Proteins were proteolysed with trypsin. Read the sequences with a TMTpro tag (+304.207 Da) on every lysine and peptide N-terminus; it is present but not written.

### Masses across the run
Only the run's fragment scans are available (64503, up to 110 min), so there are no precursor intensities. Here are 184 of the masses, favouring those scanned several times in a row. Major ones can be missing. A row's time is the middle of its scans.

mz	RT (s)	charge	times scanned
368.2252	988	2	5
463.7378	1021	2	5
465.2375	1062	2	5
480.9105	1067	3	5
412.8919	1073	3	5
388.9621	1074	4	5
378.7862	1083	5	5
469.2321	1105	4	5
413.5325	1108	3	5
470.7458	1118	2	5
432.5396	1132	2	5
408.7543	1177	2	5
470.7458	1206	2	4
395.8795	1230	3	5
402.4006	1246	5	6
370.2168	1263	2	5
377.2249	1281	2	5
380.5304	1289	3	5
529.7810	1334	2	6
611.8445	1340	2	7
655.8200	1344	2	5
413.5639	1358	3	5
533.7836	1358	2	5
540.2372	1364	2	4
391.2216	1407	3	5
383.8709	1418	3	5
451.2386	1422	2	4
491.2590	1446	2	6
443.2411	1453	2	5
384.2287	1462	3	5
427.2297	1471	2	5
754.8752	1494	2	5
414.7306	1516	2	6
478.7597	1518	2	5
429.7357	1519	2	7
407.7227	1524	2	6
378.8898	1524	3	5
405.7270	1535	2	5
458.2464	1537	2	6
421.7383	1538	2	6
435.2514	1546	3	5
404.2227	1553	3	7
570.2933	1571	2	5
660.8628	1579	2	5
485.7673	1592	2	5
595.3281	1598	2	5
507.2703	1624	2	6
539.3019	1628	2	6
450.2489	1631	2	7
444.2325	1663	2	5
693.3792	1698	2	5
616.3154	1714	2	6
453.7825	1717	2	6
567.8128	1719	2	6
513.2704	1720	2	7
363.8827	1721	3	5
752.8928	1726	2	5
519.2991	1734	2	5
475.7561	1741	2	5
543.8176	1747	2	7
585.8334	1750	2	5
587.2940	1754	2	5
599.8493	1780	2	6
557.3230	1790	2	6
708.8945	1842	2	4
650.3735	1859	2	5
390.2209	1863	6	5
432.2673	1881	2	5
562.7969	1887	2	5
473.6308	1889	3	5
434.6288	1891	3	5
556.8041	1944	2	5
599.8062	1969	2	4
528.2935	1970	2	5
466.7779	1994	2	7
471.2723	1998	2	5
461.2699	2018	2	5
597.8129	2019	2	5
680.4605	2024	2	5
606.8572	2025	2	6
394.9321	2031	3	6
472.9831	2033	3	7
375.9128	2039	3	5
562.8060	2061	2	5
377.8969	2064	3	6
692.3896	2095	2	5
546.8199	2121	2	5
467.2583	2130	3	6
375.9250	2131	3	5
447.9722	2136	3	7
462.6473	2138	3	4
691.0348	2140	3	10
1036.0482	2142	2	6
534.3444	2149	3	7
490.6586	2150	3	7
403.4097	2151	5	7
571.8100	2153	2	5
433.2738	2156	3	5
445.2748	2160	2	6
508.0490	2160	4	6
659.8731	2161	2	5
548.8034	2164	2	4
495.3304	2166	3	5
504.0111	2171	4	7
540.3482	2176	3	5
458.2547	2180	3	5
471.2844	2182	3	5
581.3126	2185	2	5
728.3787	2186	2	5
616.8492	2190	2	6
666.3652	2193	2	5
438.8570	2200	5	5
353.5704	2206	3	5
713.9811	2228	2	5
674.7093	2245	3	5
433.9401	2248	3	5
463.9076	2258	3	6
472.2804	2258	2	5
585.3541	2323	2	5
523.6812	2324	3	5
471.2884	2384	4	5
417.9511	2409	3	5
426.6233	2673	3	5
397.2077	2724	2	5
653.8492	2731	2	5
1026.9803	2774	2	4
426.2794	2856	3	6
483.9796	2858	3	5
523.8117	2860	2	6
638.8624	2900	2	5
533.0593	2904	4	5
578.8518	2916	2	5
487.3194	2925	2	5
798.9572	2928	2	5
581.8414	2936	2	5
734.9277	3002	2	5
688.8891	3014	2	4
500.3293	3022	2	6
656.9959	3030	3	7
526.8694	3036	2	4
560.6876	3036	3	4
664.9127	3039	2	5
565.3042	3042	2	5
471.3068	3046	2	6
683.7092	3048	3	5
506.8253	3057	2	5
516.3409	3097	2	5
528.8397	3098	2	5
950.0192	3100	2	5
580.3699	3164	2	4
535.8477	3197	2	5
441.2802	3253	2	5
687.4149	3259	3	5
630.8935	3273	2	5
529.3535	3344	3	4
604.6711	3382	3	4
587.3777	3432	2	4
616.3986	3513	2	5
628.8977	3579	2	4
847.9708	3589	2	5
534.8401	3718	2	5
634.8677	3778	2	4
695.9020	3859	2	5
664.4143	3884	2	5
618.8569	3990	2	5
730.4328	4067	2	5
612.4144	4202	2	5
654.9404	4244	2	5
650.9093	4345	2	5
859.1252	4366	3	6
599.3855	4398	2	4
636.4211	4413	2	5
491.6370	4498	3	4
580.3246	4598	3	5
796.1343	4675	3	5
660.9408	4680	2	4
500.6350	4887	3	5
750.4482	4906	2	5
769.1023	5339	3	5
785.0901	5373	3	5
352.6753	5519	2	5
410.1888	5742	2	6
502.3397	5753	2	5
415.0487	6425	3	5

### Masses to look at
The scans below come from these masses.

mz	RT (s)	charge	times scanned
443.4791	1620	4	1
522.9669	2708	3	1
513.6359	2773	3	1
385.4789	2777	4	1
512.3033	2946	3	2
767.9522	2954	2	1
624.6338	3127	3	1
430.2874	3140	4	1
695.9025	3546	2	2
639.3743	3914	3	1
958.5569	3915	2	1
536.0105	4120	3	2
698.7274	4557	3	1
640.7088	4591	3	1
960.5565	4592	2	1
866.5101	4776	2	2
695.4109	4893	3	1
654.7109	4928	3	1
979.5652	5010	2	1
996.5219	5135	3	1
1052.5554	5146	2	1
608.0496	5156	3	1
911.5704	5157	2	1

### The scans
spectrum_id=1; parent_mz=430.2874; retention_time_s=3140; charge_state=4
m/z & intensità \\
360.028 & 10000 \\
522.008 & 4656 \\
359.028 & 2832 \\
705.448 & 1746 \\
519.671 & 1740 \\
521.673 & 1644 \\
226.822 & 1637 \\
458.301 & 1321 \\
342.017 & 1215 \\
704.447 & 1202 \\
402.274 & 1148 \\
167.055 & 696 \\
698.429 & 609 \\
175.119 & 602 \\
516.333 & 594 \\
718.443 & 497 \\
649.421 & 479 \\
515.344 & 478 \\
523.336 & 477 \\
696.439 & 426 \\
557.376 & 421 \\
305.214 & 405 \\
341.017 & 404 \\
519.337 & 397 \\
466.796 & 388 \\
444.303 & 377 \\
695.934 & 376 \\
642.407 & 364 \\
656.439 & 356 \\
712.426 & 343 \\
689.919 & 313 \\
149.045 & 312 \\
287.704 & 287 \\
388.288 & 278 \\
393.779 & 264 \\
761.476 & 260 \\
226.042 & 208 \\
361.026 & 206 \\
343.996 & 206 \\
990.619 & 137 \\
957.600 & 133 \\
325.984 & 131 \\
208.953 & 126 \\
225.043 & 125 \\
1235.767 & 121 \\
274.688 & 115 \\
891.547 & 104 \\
Peak identities: {"y1": 175.119, "y4++": 402.274, "y5++": 466.796, "y6++": 523.336, "b2++": 287.704, "b4++": 393.779, "b5++": 458.301, "b8+++": 515.344, "y8-NH3++": 642.407, "b2-NH3": 557.376, "b3-NH3": 656.439, "tag ion": 305.214}
Candidate sequences:
- IRVIEPVKR 90%

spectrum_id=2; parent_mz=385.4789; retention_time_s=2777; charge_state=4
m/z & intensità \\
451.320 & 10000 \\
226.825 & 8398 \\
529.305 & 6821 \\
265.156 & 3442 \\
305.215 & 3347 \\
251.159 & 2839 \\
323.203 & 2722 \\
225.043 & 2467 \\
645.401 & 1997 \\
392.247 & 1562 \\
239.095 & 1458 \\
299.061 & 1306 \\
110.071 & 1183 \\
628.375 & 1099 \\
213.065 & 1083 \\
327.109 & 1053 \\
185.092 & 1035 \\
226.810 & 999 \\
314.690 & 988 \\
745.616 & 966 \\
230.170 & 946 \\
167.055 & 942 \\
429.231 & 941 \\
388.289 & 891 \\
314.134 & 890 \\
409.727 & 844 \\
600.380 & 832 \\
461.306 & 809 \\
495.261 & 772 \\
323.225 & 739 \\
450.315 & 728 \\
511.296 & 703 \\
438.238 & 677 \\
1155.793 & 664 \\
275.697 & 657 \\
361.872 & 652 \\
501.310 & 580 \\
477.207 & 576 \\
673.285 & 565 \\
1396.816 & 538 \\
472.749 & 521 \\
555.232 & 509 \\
Peak identities: {"y1": 451.320, "y2++": 275.697, "b1": 392.247, "b2": 529.305, "b2++": 265.156, "b3": 628.375, "b3++": 314.690, "b4++": 409.727, "b5++": 438.238, "b6++": 495.261, "b2-H2O": 511.296, "b5-H2O++": 429.231, "a2": 501.310, "a3": 600.380, "immonium H": 110.071, "tag ion": 305.215}
Candidate sequences:
- SHVW(kyn)GNVK 90%

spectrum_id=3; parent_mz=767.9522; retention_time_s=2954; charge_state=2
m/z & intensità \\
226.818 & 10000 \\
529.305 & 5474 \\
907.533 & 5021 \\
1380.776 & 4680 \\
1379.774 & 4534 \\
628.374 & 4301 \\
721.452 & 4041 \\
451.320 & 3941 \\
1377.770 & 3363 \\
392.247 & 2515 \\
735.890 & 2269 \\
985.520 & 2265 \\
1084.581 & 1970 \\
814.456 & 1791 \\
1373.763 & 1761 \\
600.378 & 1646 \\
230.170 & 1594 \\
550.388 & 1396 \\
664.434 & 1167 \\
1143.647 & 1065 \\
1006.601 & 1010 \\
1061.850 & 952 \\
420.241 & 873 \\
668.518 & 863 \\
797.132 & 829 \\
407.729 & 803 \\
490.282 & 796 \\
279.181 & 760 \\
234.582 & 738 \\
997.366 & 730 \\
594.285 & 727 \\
Relative to scan 2, this peptide measures about 4.00 Da lighter. Recurring here: scan 2's b1, b2, b3 and y1. Shifted by that mass, divided by the ion's charge: that scan's b4++ to 407.729.
Peak identities: {"y1": 451.320, "y2": 550.388, "y3": 664.434, "y4": 721.452, "y5": 907.533, "y6": 1006.601, "b1": 392.247, "b2": 529.305, "b3": 628.374, "b4": 814.456, "b4++": 407.729, "b6": 985.520, "b7": 1084.581, "a3": 600.378}
Candidate sequences:
- SHVWGNVK 99%

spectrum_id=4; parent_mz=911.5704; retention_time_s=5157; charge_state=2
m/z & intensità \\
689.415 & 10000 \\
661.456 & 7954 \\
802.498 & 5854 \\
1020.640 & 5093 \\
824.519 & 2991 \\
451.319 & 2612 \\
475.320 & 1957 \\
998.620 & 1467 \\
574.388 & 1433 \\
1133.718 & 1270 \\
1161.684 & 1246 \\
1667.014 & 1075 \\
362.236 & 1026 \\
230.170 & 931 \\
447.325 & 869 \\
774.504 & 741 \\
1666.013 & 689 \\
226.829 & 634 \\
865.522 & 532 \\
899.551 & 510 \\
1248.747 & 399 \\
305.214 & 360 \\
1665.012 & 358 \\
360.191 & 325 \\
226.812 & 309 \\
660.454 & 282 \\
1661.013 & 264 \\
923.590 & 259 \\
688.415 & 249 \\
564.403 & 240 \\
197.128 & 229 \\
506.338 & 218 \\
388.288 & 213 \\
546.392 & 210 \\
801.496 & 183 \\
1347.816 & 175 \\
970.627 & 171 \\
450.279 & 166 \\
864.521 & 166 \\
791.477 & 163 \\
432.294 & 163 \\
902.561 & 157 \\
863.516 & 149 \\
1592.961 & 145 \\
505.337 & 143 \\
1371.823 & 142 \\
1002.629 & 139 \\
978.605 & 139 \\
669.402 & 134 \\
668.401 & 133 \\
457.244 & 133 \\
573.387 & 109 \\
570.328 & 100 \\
Peak identities: {"y1": 451.319, "y2": 564.403, "y3": 661.456, "y4": 824.519, "y5": 923.590, "y6": 1020.640, "y7": 1133.718, "y8": 1248.747, "y9": 1347.816, "b1": 362.236, "b2": 475.320, "b3": 574.388, "b4": 689.415, "b5": 802.498, "b6": 899.551, "b7": 998.620, "b8": 1161.684, "b10": 1371.823, "a2": 447.325, "a3": 546.392, "a5": 774.504, "a7": 970.627, "precursor-H2O++": 902.561, "PV internal": 197.128, "PVY internal": 360.191, "PVYP internal": 457.244, "PVYPL internal": 570.328, "tag ion": 305.214}
Candidate sequences:
- GIVDIPVYPLK 99%

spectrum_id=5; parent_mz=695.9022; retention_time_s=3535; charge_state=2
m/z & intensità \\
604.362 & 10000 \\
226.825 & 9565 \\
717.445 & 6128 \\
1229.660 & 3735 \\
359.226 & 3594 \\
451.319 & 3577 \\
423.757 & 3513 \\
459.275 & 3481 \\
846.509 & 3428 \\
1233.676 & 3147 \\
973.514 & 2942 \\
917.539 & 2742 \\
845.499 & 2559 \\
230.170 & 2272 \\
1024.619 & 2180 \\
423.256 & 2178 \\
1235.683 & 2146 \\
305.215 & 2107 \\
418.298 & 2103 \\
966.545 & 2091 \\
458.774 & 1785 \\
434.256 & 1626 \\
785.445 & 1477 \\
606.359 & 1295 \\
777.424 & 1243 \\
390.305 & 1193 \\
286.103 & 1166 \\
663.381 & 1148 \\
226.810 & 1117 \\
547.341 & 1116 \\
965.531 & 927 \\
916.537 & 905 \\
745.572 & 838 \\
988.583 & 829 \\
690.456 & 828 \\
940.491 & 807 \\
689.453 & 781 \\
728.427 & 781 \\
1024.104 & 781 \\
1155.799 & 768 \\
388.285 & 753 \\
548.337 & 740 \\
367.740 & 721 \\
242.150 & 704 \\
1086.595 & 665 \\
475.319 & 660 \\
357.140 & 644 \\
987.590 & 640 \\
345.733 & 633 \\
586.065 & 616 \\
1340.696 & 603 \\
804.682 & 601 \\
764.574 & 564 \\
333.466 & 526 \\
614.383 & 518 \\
Peak identities: {"y1": 451.319, "y2": 614.383, "y3": 728.427, "y4": 785.445, "y6": 973.514, "b1": 418.298, "b2": 475.319, "b3": 606.359, "b4": 663.381, "b5": 777.424, "b6": 940.491, "a1": 390.305, "tag ion": 305.215}
Candidate sequences:
- LGMGNYK 99%

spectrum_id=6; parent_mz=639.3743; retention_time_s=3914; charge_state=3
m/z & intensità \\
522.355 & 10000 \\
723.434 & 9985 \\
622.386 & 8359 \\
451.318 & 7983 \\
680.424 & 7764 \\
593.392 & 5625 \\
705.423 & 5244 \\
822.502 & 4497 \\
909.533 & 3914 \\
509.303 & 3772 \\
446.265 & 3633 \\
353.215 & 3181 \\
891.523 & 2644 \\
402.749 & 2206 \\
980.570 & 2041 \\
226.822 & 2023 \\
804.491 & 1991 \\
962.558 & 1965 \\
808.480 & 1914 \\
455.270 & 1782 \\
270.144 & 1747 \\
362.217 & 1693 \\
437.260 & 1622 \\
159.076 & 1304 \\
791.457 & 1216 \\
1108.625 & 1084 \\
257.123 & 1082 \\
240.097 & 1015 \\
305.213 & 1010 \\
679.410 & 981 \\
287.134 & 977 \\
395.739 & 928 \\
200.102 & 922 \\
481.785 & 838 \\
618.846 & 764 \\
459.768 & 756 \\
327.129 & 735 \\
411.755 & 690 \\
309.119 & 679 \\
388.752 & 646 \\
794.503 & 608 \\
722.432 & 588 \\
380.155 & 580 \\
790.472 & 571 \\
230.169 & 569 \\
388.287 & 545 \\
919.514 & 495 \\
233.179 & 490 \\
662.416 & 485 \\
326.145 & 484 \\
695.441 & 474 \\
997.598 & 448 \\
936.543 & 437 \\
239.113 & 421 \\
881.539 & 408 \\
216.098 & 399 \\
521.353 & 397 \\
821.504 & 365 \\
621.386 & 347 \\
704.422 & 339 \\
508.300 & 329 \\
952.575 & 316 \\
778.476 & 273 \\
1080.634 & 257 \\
Peak identities: {"y1": 451.318, "y2": 522.355, "y3": 593.392, "y4": 680.424, "y5": 808.480, "y6": 936.543, "b2": 509.303, "b3": 622.386, "b4": 723.434, "b5": 822.502, "b6": 909.533, "b7": 980.570, "b8": 1108.625, "y4-H2O": 662.416, "y5-H2O": 790.472, "y5-NH3": 791.457, "y5-H2O++": 395.739, "y6-NH3": 919.514, "y6-H2O++": 459.768, "b4-H2O": 705.423, "b5-H2O": 804.491, "b6-H2O": 891.523, "b7-H2O": 962.558, "a4": 695.441, "a5": 794.503, "a6": 881.539, "a7": 952.575, "a8": 1080.634, "SA internal": 159.076, "AQ internal": 200.102, "QS internal": 216.098, "QQ internal": 257.123, "SAQ internal": 287.134, "tag ion": 305.213}
Candidate sequences:
- GFLTVSAQQSAAK 99%

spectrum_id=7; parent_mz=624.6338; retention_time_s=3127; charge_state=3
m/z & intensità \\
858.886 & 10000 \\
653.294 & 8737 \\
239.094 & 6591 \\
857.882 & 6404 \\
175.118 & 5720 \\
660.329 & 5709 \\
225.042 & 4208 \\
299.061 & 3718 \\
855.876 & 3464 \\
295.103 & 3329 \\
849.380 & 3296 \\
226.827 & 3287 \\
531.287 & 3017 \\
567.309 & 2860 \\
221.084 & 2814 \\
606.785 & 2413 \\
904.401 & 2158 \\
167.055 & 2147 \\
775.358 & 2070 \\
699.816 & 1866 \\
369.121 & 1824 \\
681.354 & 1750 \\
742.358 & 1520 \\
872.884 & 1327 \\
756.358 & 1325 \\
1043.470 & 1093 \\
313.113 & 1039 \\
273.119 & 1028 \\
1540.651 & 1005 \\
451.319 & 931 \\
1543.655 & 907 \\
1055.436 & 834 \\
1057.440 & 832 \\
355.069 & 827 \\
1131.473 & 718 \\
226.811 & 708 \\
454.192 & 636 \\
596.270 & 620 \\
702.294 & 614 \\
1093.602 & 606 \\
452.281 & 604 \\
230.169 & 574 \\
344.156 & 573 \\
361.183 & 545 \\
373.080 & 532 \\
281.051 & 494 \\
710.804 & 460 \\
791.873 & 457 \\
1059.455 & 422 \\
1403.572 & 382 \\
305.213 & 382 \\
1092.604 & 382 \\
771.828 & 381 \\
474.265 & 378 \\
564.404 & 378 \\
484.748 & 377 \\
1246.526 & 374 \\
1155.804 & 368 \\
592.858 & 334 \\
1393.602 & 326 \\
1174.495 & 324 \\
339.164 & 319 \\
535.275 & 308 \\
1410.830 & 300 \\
Peak identities: {"y1": 175.118, "y3": 361.183, "y4": 474.265, "y5": 531.287, "y6": 660.329, "y7": 775.358, "y8": 904.401, "y10++": 596.270, "y11++": 653.294, "y12++": 710.804, "b1": 452.281, "b2": 567.309, "b3": 681.354, "b5++": 484.748, "b7++": 606.785, "b9++": 699.816, "b10++": 756.358, "b11++": 791.873, "b12++": 849.380, "y2-NH3": 273.119, "y3-NH3": 344.156, "y9-NH3": 1043.470, "y12-NH3": 1403.572, "y12-NH3++": 702.294, "tag ion": 305.213}
Candidate sequences:
- FDNMREDEGLADR 99%

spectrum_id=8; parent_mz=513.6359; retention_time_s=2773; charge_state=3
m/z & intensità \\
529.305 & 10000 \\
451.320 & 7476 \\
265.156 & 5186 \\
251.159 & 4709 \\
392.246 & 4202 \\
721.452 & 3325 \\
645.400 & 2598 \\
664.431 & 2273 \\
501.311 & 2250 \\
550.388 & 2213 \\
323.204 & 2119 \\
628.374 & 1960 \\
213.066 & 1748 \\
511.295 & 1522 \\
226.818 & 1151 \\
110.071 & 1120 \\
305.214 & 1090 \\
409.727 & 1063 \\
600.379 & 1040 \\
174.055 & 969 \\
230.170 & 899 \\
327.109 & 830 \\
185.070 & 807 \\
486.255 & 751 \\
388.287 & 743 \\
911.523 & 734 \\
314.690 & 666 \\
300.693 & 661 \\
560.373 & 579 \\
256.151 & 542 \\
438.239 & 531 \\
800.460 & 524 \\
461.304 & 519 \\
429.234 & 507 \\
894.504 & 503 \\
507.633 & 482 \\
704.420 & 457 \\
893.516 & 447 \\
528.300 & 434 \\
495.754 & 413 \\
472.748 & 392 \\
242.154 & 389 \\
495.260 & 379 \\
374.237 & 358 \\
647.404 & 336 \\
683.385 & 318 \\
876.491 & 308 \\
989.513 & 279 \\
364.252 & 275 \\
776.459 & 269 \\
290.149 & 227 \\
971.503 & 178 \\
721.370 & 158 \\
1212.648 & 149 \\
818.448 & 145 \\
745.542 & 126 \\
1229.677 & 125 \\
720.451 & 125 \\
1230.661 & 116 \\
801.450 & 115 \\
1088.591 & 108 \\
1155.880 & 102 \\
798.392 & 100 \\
Same neutral mass as scan 2, in a different charge state and at about the same time. Shared peaks include that scan's b2, b2++, b3, b3++, b4++, b5++, b6++ and y1.
Peak identities: {"y1": 451.320, "y2": 550.388, "y3": 664.431, "y4": 721.452, "y5": 911.523, "b1": 392.246, "b2": 529.305, "b2++": 265.156, "b3": 628.374, "b3++": 314.690, "b4": 818.448, "b4++": 409.727, "b5++": 438.239, "b6": 989.513, "b6++": 495.260, "b7": 1088.591, "y3-NH3": 647.404, "y4-NH3": 704.420, "y5-NH3": 894.504, "b2-H2O": 511.295, "b2-H2O++": 256.151, "b5-H2O++": 429.234, "b6-H2O": 971.503, "b6-H2O++": 486.255, "a1": 364.252, "a2": 501.311, "a3": 600.379, "precursor-H2O+++": 507.633, "VW(kyn) internal": 290.149, "immonium H": 110.071, "tag ion": 305.214}
Candidate sequences:
- SHVW(kyn)GNVK 90%

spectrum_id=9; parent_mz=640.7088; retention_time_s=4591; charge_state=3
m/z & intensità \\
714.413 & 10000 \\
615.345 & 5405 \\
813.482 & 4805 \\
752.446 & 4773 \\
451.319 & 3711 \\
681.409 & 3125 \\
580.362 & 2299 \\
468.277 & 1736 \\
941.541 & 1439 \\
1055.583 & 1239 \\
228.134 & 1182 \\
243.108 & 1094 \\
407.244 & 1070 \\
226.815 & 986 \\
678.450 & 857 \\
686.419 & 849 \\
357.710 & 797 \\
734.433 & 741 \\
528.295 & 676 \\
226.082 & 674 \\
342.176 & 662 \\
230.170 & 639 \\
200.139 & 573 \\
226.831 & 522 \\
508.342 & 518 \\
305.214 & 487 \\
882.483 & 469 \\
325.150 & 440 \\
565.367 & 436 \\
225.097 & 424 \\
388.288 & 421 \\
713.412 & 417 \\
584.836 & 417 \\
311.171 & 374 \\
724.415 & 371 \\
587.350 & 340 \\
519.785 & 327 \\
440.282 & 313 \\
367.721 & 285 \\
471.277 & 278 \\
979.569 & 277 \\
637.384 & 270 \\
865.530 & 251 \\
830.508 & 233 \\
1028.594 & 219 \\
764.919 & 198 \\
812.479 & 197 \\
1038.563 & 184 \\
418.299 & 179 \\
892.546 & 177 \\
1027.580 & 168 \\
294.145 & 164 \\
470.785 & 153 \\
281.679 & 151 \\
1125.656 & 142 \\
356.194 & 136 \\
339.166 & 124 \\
Peak identities: {"y1": 451.319, "y2": 580.362, "y3": 681.409, "y4": 752.446, "y5": 865.530, "y6": 979.569, "b1": 468.277, "b2": 615.345, "b3": 714.413, "b4": 813.482, "b5": 941.541, "b6": 1055.583, "y2-H2O++": 281.679, "y4-H2O": 734.433, "y4-H2O++": 367.721, "b6-NH3": 1038.563, "a1": 440.282, "a2": 587.350, "a3": 686.419, "VQ-CO internal": 200.139, "VQ internal": 228.134, "QN internal": 243.108, "VQN internal": 342.176, "QNI internal": 356.194, "tag ion": 305.214}
Candidate sequences:
- YFVVQNIATEK 99%
Another precursor seems to contribute: LFIVDSM(ox)ASEGK/3 at m/z 641.02, with y2 508.342, b2 565.367, y3 637.384, b3 678.450, y4 724.415, b5 892.546

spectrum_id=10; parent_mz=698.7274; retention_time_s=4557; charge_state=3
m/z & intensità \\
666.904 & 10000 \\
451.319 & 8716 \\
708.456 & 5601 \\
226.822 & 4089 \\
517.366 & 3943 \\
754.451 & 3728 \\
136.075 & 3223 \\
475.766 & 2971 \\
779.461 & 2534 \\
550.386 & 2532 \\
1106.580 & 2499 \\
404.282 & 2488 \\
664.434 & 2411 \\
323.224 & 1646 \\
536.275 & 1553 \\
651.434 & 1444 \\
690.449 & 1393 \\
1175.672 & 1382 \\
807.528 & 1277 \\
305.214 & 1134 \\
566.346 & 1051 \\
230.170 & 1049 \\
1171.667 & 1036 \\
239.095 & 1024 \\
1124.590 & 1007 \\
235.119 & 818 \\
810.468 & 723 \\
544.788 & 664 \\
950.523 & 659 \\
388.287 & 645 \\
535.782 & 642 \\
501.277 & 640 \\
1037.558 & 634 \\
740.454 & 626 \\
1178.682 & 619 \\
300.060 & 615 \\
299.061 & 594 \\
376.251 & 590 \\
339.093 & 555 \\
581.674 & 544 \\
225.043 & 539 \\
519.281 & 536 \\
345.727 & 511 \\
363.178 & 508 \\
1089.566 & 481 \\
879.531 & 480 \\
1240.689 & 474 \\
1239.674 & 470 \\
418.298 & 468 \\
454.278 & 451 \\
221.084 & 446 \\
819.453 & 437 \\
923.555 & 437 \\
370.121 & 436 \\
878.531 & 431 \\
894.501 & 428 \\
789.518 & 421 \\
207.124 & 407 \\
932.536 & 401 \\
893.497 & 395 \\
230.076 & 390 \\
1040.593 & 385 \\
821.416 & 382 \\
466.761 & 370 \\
Peak identities: {"y1": 451.319, "y2": 550.386, "y3": 651.434, "y4": 708.456, "y5": 807.528, "b1": 404.282, "b2": 517.366, "b3": 664.434, "b4": 779.461, "b5": 893.497, "b6": 950.523, "b7": 1037.558, "b8": 1124.590, "y4-H2O": 690.449, "y4-H2O++": 345.727, "y5-H2O": 789.518, "y7-NH3": 1040.593, "b8-H2O": 1106.580, "DN internal": 230.076, "immonium Y": 136.075, "tag ion": 305.214, "b5 13C": 894.501}
Candidate sequences:
- VLFDNGSSYVGTVK 99%

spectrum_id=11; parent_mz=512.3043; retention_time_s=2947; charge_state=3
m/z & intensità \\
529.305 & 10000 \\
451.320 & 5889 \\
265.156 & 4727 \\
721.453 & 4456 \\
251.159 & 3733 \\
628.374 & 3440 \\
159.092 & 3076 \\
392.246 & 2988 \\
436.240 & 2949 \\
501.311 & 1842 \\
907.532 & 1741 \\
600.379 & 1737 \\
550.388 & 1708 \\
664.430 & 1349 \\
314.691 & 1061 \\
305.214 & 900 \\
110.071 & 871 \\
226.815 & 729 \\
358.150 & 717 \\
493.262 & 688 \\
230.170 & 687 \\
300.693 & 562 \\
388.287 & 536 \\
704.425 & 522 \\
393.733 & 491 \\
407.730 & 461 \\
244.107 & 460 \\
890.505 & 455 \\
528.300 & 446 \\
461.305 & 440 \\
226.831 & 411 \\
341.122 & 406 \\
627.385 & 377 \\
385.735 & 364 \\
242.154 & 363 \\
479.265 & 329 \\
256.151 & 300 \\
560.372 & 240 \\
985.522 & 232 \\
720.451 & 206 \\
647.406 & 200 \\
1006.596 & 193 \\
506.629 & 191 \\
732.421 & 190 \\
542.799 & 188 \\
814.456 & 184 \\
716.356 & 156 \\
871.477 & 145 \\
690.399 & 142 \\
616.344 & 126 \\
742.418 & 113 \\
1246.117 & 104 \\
Same neutral mass as scan 3, at another charge and at about the same time. Recurring here: that scan's b4++, b6, y1, y2, y3, y4, y5 and y6.
Peak identities: {"y1": 451.320, "y2": 550.388, "y3": 664.430, "y4": 721.453, "y5": 907.532, "y6": 1006.596, "b1": 392.246, "b2": 529.305, "b2++": 265.156, "b3": 628.374, "b3++": 314.691, "b4": 814.456, "b4++": 407.730, "b5": 871.477, "b5++": 436.240, "b6": 985.522, "b6++": 493.262, "b7++": 542.799, "y3-NH3": 647.406, "y4-NH3": 704.425, "y5-NH3": 890.505, "b2-H2O++": 256.151, "a2": 501.311, "a3": 600.379, "precursor-NH3+++": 506.629, "WG internal": 244.107, "WGN internal": 358.150, "immonium H": 110.071, "immonium W": 159.092, "tag ion": 305.214}
Candidate sequences:
- SHVWGNVK 99%

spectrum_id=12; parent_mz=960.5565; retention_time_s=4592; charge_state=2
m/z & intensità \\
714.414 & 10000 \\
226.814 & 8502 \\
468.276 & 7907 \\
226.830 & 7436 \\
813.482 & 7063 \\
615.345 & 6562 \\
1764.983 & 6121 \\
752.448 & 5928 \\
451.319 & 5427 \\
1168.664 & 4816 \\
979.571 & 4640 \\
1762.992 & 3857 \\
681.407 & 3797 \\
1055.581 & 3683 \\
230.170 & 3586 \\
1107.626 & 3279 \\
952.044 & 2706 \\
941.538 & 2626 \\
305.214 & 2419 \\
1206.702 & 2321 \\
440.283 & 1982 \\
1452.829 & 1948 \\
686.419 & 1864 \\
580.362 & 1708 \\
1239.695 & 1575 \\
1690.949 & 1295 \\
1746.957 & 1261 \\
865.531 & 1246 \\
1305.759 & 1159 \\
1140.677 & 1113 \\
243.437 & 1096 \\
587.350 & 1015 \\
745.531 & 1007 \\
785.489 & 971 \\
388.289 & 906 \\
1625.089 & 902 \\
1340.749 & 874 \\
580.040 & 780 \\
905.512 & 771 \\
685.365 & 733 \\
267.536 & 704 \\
Same neutral mass as scan 9, at another charge and at about the same time. Recurring here: that scan's b5, b6, y1, y2, y3, y4, y5 and y6.
Peak identities: {"y1": 451.319, "y2": 580.362, "y3": 681.407, "y4": 752.448, "y5": 865.531, "y6": 979.571, "y7": 1107.626, "y8": 1206.702, "y9": 1305.759, "y10": 1452.829, "b1": 468.276, "b2": 615.345, "b3": 714.414, "b4": 813.482, "b5": 941.538, "b6": 1055.581, "b7": 1168.664, "b8": 1239.695, "b9": 1340.749, "a1": 440.283, "a2": 587.350, "a3": 686.419, "a4": 785.489, "a7": 1140.677, "precursor-NH3++": 952.044, "tag ion": 305.214}
Candidate sequences:
- YFVVQNIATEK 99%

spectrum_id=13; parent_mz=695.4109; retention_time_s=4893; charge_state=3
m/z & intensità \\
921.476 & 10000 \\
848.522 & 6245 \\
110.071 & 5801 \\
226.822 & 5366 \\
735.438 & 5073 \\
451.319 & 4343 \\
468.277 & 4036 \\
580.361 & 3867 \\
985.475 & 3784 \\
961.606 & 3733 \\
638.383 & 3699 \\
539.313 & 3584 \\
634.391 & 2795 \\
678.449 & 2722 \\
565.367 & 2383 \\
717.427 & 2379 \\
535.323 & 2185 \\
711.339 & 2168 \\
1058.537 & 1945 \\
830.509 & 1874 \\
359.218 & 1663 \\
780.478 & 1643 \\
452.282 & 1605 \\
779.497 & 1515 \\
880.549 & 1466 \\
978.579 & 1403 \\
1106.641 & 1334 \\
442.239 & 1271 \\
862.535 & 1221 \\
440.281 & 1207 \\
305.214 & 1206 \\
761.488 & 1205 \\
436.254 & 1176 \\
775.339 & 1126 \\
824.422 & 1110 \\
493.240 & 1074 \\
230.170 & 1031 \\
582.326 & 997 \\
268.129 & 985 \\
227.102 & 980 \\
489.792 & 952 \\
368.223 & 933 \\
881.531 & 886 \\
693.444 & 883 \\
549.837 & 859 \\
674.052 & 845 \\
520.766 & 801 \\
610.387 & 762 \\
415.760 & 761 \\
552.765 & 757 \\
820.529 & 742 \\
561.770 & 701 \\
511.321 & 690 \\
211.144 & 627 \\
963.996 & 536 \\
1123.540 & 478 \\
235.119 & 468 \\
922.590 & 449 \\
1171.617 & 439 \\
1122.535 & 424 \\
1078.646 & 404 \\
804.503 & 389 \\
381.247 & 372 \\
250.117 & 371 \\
Peak identities: {"y1": 451.319, "y2": 580.361, "y3": 693.444, "y4": 780.478, "y5": 881.531, "y6": 978.579, "y6++": 489.792, "b1": 452.282, "b2": 565.367, "b3": 678.449, "b4": 779.497, "b5": 880.549, "b7": 1106.641, "b4-H2O": 761.488, "b5-H2O": 862.535, "a7": 1078.646, "tag ion": 305.214}
Candidate sequences:
- FLITTPEPTSIEK 99%

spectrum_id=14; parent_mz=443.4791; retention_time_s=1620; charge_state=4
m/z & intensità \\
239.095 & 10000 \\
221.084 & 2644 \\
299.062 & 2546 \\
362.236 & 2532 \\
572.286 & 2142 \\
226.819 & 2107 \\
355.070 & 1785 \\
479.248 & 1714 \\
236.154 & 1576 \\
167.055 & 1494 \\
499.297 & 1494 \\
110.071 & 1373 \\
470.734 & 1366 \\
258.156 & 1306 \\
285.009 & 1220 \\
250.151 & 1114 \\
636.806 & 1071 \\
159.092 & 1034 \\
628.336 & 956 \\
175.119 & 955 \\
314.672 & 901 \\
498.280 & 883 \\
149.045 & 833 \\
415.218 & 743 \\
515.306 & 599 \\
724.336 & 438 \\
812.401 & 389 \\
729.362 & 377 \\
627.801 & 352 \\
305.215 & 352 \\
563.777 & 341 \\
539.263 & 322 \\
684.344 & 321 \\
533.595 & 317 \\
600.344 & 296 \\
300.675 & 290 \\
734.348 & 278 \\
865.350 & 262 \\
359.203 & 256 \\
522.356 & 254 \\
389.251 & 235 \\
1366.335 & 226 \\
Peak identities: {"y1": 175.119, "y4": 515.306, "y4++": 258.156, "y7++": 415.218, "y8++": 479.248, "y9++": 572.286, "y10++": 636.806, "b1": 362.236, "b2": 499.297, "b2++": 250.151, "b3": 628.336, "b3++": 314.672, "y4-NH3": 498.280, "y6-NH3": 684.344, "y7-NH3": 812.401, "y8-NH3++": 470.734, "y9-NH3++": 563.777, "y10-H2O++": 627.801, "a3": 600.344, "immonium H": 110.071, "immonium W": 159.092, "tag ion": 305.215}
Candidate sequences:
- GHEWQQGEPSRR 99%

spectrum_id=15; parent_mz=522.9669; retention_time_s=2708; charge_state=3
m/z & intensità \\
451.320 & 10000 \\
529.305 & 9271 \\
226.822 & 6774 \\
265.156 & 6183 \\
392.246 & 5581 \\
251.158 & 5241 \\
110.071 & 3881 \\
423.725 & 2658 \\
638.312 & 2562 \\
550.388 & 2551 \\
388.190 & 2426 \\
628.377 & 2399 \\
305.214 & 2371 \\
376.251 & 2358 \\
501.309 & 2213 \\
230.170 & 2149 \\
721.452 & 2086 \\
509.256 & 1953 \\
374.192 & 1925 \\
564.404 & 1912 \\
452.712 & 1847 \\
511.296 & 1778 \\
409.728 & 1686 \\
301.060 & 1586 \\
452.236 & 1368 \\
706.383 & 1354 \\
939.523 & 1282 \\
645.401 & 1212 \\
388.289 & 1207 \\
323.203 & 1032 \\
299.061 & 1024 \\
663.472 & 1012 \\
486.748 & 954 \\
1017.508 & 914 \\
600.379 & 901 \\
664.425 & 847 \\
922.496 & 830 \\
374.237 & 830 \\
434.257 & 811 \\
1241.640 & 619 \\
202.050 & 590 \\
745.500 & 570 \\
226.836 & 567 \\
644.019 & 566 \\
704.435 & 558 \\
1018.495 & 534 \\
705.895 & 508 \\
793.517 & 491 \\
Relative to scan 11, the neutral mass is about 31.99 Da heavier. Recurring here: that scan's b1, b2, b2++, b3, y1, y2, y3 and y4. Shifted by that mass, divided by the ion's charge: that scan's b4++ to 423.725, b5++ to 452.236, b6 to 1017.508, b6++ to 509.256, y5 to 939.523.
Peak identities: {"y1": 451.320, "y2": 550.388, "y3": 664.425, "y4": 721.452, "y5": 939.523, "b1": 392.246, "b2": 529.305, "b2++": 265.156, "b3": 628.377, "b4++": 423.725, "b5++": 452.236, "b6": 1017.508, "b6++": 509.256, "y5-NH3": 922.496, "b2-H2O": 511.296, "a2": 501.309, "a3": 600.379, "immonium H": 110.071, "tag ion": 305.214}
Candidate sequences:
- SHVW(diox)GNVK 90%

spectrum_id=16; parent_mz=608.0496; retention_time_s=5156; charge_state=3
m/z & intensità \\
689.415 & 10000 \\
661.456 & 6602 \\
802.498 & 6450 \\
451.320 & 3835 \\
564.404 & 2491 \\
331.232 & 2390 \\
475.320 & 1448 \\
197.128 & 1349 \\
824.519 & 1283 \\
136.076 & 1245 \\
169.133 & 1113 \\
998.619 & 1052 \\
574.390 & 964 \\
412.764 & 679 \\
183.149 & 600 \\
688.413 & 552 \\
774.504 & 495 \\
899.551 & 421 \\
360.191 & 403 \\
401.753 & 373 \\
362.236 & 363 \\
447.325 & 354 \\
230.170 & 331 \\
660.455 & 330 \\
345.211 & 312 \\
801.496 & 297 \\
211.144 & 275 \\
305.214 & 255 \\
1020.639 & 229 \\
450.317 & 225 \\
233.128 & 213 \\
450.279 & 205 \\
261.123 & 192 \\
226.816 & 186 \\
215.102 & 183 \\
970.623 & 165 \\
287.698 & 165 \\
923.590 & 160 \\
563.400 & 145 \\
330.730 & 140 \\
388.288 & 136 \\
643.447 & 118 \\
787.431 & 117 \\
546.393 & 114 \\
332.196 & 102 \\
Same neutral mass as scan 4, in a different charge state and at about the same time. Recurring here: scan 4's b6, b7, y1, y2, y3, y4, y5 and y6.
Peak identities: {"y1": 451.320, "y2": 564.404, "y3": 661.456, "y3++": 331.232, "y4": 824.519, "y4++": 412.764, "y5": 923.590, "y6": 1020.639, "b1": 362.236, "b2": 475.320, "b3": 574.390, "b4": 689.415, "b5": 802.498, "b6": 899.551, "b7": 998.619, "y3-H2O": 643.447, "a2": 447.325, "a3": 546.393, "a5": 774.504, "a7": 970.623, "PV-CO internal": 169.133, "IP-CO internal": 183.149, "PV internal": 197.128, "IP internal": 211.144, "VD internal": 215.102, "YP-CO internal": 233.128, "YP internal": 261.123, "PVY internal": 360.191, "immonium Y": 136.076, "tag ion": 305.214}
Candidate sequences:
- GIVDIPVYPLK 99%

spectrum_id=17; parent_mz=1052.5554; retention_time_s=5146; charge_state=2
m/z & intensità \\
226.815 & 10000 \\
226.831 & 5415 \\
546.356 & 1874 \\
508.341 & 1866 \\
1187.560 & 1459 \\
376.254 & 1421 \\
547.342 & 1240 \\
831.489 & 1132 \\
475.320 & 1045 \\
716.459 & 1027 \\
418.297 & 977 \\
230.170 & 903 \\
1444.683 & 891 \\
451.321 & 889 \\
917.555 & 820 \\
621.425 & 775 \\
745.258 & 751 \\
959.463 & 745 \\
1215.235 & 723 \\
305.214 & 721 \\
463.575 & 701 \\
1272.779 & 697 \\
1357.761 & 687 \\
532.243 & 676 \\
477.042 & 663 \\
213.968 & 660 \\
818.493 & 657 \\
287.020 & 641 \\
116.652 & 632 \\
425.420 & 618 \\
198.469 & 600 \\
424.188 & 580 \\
Peak identities: {"y9": 959.463, "y11": 1187.560, "y14": 1444.683, "b1": 418.297, "b2": 547.342, "b5": 818.493, "b6": 917.555, "tag ion": 305.214}
Candidate sequences:
- LEIGTVPMFYATASGSR 90%

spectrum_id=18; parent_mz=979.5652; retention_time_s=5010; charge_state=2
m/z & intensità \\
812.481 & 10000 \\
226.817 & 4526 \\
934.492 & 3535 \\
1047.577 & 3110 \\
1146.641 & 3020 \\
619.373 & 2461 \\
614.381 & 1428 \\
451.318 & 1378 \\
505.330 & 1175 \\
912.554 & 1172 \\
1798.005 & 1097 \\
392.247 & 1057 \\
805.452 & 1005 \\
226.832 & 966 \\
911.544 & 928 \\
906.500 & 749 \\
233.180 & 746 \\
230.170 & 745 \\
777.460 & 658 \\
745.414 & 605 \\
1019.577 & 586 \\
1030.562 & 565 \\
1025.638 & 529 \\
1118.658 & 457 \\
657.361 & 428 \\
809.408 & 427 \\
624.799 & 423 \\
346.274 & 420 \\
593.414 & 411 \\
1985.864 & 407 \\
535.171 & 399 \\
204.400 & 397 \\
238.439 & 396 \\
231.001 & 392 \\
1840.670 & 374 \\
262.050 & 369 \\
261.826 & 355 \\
Peak identities: {"y1": 451.318, "y2": 614.381, "y4": 812.481, "y5": 911.544, "b1": 392.247, "b2": 505.330, "b3": 619.373, "b4": 805.452, "b5": 934.492, "b6": 1047.577, "b7": 1146.641, "a4": 777.460, "a5": 906.500, "a6": 1019.577}
Candidate sequences:
- SLNWELVPTYK 99%

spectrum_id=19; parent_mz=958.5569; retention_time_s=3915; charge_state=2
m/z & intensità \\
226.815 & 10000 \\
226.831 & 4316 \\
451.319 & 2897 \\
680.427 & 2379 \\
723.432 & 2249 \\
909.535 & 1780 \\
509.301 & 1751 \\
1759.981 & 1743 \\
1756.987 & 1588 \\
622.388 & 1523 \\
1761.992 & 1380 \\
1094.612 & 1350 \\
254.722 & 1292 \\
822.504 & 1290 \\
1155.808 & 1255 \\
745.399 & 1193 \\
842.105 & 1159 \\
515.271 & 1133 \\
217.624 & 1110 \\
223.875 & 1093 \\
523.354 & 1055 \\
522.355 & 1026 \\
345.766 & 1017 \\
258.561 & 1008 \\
The same neutral mass as scan 6, in a different charge state and at about the same time. Shared peaks include that scan's b2, b3, b4, b5, b6, y1, y2 and y4.
Peak identities: {"y1": 451.319, "y2": 522.355, "y4": 680.427, "y8": 1094.612, "b2": 509.301, "b3": 622.388, "b4": 723.432, "b5": 822.504, "b6": 909.535}
Candidate sequences:
- GFLTVSAQQSAAK 99%

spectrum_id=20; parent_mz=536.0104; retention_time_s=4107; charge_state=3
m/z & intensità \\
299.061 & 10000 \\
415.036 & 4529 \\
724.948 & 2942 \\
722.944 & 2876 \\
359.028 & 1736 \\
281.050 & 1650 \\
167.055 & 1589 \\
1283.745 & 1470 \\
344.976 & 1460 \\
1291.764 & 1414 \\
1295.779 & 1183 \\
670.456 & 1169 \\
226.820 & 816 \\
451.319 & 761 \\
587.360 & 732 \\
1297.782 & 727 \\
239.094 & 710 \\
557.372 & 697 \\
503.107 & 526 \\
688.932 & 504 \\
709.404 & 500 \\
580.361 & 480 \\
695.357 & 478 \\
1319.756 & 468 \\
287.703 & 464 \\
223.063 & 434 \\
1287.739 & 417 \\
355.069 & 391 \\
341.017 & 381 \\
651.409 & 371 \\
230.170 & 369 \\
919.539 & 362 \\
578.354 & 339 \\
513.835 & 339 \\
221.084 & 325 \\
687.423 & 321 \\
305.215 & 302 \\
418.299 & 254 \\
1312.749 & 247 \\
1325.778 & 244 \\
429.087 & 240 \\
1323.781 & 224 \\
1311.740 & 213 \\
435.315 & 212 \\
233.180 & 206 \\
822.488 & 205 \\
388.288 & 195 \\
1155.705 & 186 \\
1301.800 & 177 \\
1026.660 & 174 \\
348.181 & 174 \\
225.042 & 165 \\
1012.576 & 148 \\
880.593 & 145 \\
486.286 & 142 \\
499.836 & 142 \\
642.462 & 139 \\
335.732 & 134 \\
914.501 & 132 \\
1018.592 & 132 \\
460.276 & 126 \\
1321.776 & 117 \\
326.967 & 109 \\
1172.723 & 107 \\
Peak identities: {"y1": 451.319, "y2": 580.361, "y3": 709.404, "y4": 822.488, "y5": 919.539, "y5++": 460.276, "b1": 418.299, "b2++": 287.703, "b6": 1026.660, "b6++": 513.835, "b7": 1155.705, "b7++": 578.354, "b2-NH3": 557.372, "b3-NH3": 670.456, "b3-NH3++": 335.732, "b5-NH3": 880.593, "tag ion": 305.215}
Candidate sequences:
- IRLPLEEK 90%

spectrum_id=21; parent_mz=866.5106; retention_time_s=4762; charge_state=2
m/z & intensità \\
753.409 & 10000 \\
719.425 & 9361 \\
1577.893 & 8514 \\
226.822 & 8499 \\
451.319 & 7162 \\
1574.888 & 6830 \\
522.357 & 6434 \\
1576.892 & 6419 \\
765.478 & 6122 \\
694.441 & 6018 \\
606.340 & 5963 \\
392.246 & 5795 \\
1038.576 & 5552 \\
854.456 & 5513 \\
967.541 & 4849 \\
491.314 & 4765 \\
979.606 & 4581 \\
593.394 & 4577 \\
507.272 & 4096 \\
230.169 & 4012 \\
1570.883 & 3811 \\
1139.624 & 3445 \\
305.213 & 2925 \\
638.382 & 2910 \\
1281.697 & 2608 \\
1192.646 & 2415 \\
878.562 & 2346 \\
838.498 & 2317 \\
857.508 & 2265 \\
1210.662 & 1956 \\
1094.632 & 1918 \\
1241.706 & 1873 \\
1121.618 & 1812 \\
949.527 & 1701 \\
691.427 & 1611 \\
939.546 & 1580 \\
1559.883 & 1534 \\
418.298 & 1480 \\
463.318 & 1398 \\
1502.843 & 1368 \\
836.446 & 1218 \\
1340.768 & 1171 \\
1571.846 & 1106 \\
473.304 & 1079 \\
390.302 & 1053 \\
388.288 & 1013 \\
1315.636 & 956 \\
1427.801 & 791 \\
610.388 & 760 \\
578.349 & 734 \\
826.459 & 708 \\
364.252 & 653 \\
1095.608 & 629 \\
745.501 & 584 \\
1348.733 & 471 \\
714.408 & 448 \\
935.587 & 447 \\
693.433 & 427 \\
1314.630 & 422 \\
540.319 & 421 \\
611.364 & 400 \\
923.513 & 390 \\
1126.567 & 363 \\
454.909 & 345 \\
Peak identities: {"y1": 451.319, "y2": 522.357, "y3": 593.394, "y4": 694.441, "y5": 765.478, "y6": 878.562, "y7": 979.606, "y8": 1094.632, "y9": 1241.706, "y10": 1340.768, "b1": 392.246, "b2": 491.314, "b3": 638.382, "b4": 753.409, "b5": 854.456, "b6": 967.541, "b7": 1038.576, "b8": 1139.624, "b9": 1210.662, "b10": 1281.697, "b2-H2O": 473.304, "b5-H2O": 836.446, "b6-H2O": 949.527, "b8-H2O": 1121.618, "b9-H2O": 1192.646, "a1": 364.252, "a2": 463.318, "a3": 610.388, "a5": 826.459, "a6": 939.546, "precursor-H2O++": 857.508, "tag ion": 305.213}
Candidate sequences:
- SVFDTLATAAK 99%

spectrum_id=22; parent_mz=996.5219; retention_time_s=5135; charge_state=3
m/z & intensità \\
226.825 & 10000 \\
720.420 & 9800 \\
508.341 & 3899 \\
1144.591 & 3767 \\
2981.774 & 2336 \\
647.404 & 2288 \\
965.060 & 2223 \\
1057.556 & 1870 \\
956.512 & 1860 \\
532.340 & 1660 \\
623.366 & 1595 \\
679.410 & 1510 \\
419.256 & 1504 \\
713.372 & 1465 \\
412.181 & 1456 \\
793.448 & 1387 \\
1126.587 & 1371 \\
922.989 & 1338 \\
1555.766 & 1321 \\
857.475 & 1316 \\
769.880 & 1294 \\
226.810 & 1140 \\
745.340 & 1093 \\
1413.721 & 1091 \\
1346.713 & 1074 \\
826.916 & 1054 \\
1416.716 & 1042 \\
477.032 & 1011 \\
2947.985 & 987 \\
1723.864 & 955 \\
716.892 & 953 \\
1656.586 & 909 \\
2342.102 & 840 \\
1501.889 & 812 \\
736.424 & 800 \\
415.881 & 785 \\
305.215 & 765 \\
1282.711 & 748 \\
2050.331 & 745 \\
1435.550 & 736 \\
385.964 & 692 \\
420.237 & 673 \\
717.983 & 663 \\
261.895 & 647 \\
Peak identities: {"y2": 508.341, "y3": 623.366, "y4": 720.420, "y5": 857.475, "y10++": 716.892, "b1": 419.256, "b2": 532.340, "b3": 679.410, "b4": 736.424, "b5": 793.448, "b6": 956.512, "b7": 1057.556, "b8": 1144.591, "b12": 1555.766, "b14": 1723.864, "y5-H2O++": 420.237, "PAEN internal": 412.181, "PAFFLH internal": 713.372, "tag ion": 305.215}
Candidate sequences:
- NLFGGYTSPAENPAFFLHPDGK 99%

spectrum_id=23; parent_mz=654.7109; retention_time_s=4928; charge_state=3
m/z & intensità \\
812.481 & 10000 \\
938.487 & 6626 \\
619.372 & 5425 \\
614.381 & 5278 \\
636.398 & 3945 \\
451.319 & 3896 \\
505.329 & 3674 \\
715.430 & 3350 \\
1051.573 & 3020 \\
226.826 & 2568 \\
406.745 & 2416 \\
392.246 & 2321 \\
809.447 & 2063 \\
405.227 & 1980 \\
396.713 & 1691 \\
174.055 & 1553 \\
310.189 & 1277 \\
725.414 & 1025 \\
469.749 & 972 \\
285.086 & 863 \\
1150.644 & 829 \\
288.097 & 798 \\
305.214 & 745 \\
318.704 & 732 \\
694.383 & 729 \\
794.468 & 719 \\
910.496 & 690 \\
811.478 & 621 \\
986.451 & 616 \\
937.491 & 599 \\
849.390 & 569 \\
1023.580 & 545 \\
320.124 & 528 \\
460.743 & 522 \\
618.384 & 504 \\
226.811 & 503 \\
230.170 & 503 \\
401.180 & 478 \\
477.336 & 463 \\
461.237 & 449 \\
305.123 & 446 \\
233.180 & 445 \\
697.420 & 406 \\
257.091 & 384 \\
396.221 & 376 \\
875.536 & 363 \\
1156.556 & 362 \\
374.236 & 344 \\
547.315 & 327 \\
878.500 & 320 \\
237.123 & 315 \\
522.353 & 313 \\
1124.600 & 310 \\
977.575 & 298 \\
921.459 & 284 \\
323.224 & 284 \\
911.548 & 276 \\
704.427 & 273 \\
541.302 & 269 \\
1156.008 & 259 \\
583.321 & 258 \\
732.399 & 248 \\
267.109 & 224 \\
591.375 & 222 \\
Relative to scan 18, this peptide measures about 4.00 Da heavier. Shared peaks include scan 18's b1, b2, b3, y1, y2, y4 and y5. Shifted by that mass: scan 18's b4 to 809.447, b5 to 938.487, b6 to 1051.573, b7 to 1150.644.
Peak identities: {"y1": 451.319, "y2": 614.381, "y3": 715.430, "y4": 812.481, "y4++": 406.745, "y5": 911.548, "b1": 392.246, "b2": 505.329, "b3": 619.372, "b4": 809.447, "b5": 938.487, "b6": 1051.573, "b7": 1150.644, "y3-H2O": 697.420, "y4-H2O": 794.468, "b5-NH3": 921.459, "a2": 477.336, "a3": 591.375, "a5": 910.496, "a6": 1023.580, "NW(kyn) internal": 305.123, "W(kyn)E internal": 320.124, "VPTY internal": 461.237, "tag ion": 305.214}
Candidate sequences:
- SLNW(kyn)ELVPTYK 90%

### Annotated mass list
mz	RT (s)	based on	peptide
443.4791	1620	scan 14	GHEWQQGEPSRR
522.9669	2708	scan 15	SHVW(diox)GNVK
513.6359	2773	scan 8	SHVW(kyn)GNVK
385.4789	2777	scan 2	SHVW(kyn)GNVK
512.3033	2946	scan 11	SHVWGNVK
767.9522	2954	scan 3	SHVWGNVK
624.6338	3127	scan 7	FDNMREDEGLADR
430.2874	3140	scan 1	IRVIEPVKR
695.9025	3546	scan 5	LGMGNYK
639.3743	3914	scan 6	GFLTVSAQQSAAK
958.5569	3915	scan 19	GFLTVSAQQSAAK
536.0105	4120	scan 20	IRLPLEEK
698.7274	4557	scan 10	VLFDNGSSYVGTVK
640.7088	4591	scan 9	YFVVQNIATEK
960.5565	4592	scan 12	YFVVQNIATEK
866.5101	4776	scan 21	SVFDTLATAAK
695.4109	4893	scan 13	FLITTPEPTSIEK
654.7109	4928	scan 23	SLNW(kyn)ELVPTYK
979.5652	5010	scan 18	SLNWELVPTYK
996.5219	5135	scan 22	NLFGGYTSPAENPAFFLHPDGK
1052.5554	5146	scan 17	LEIGTVPMFYATASGSR
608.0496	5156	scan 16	GIVDIPVYPLK
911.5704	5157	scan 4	GIVDIPVYPLK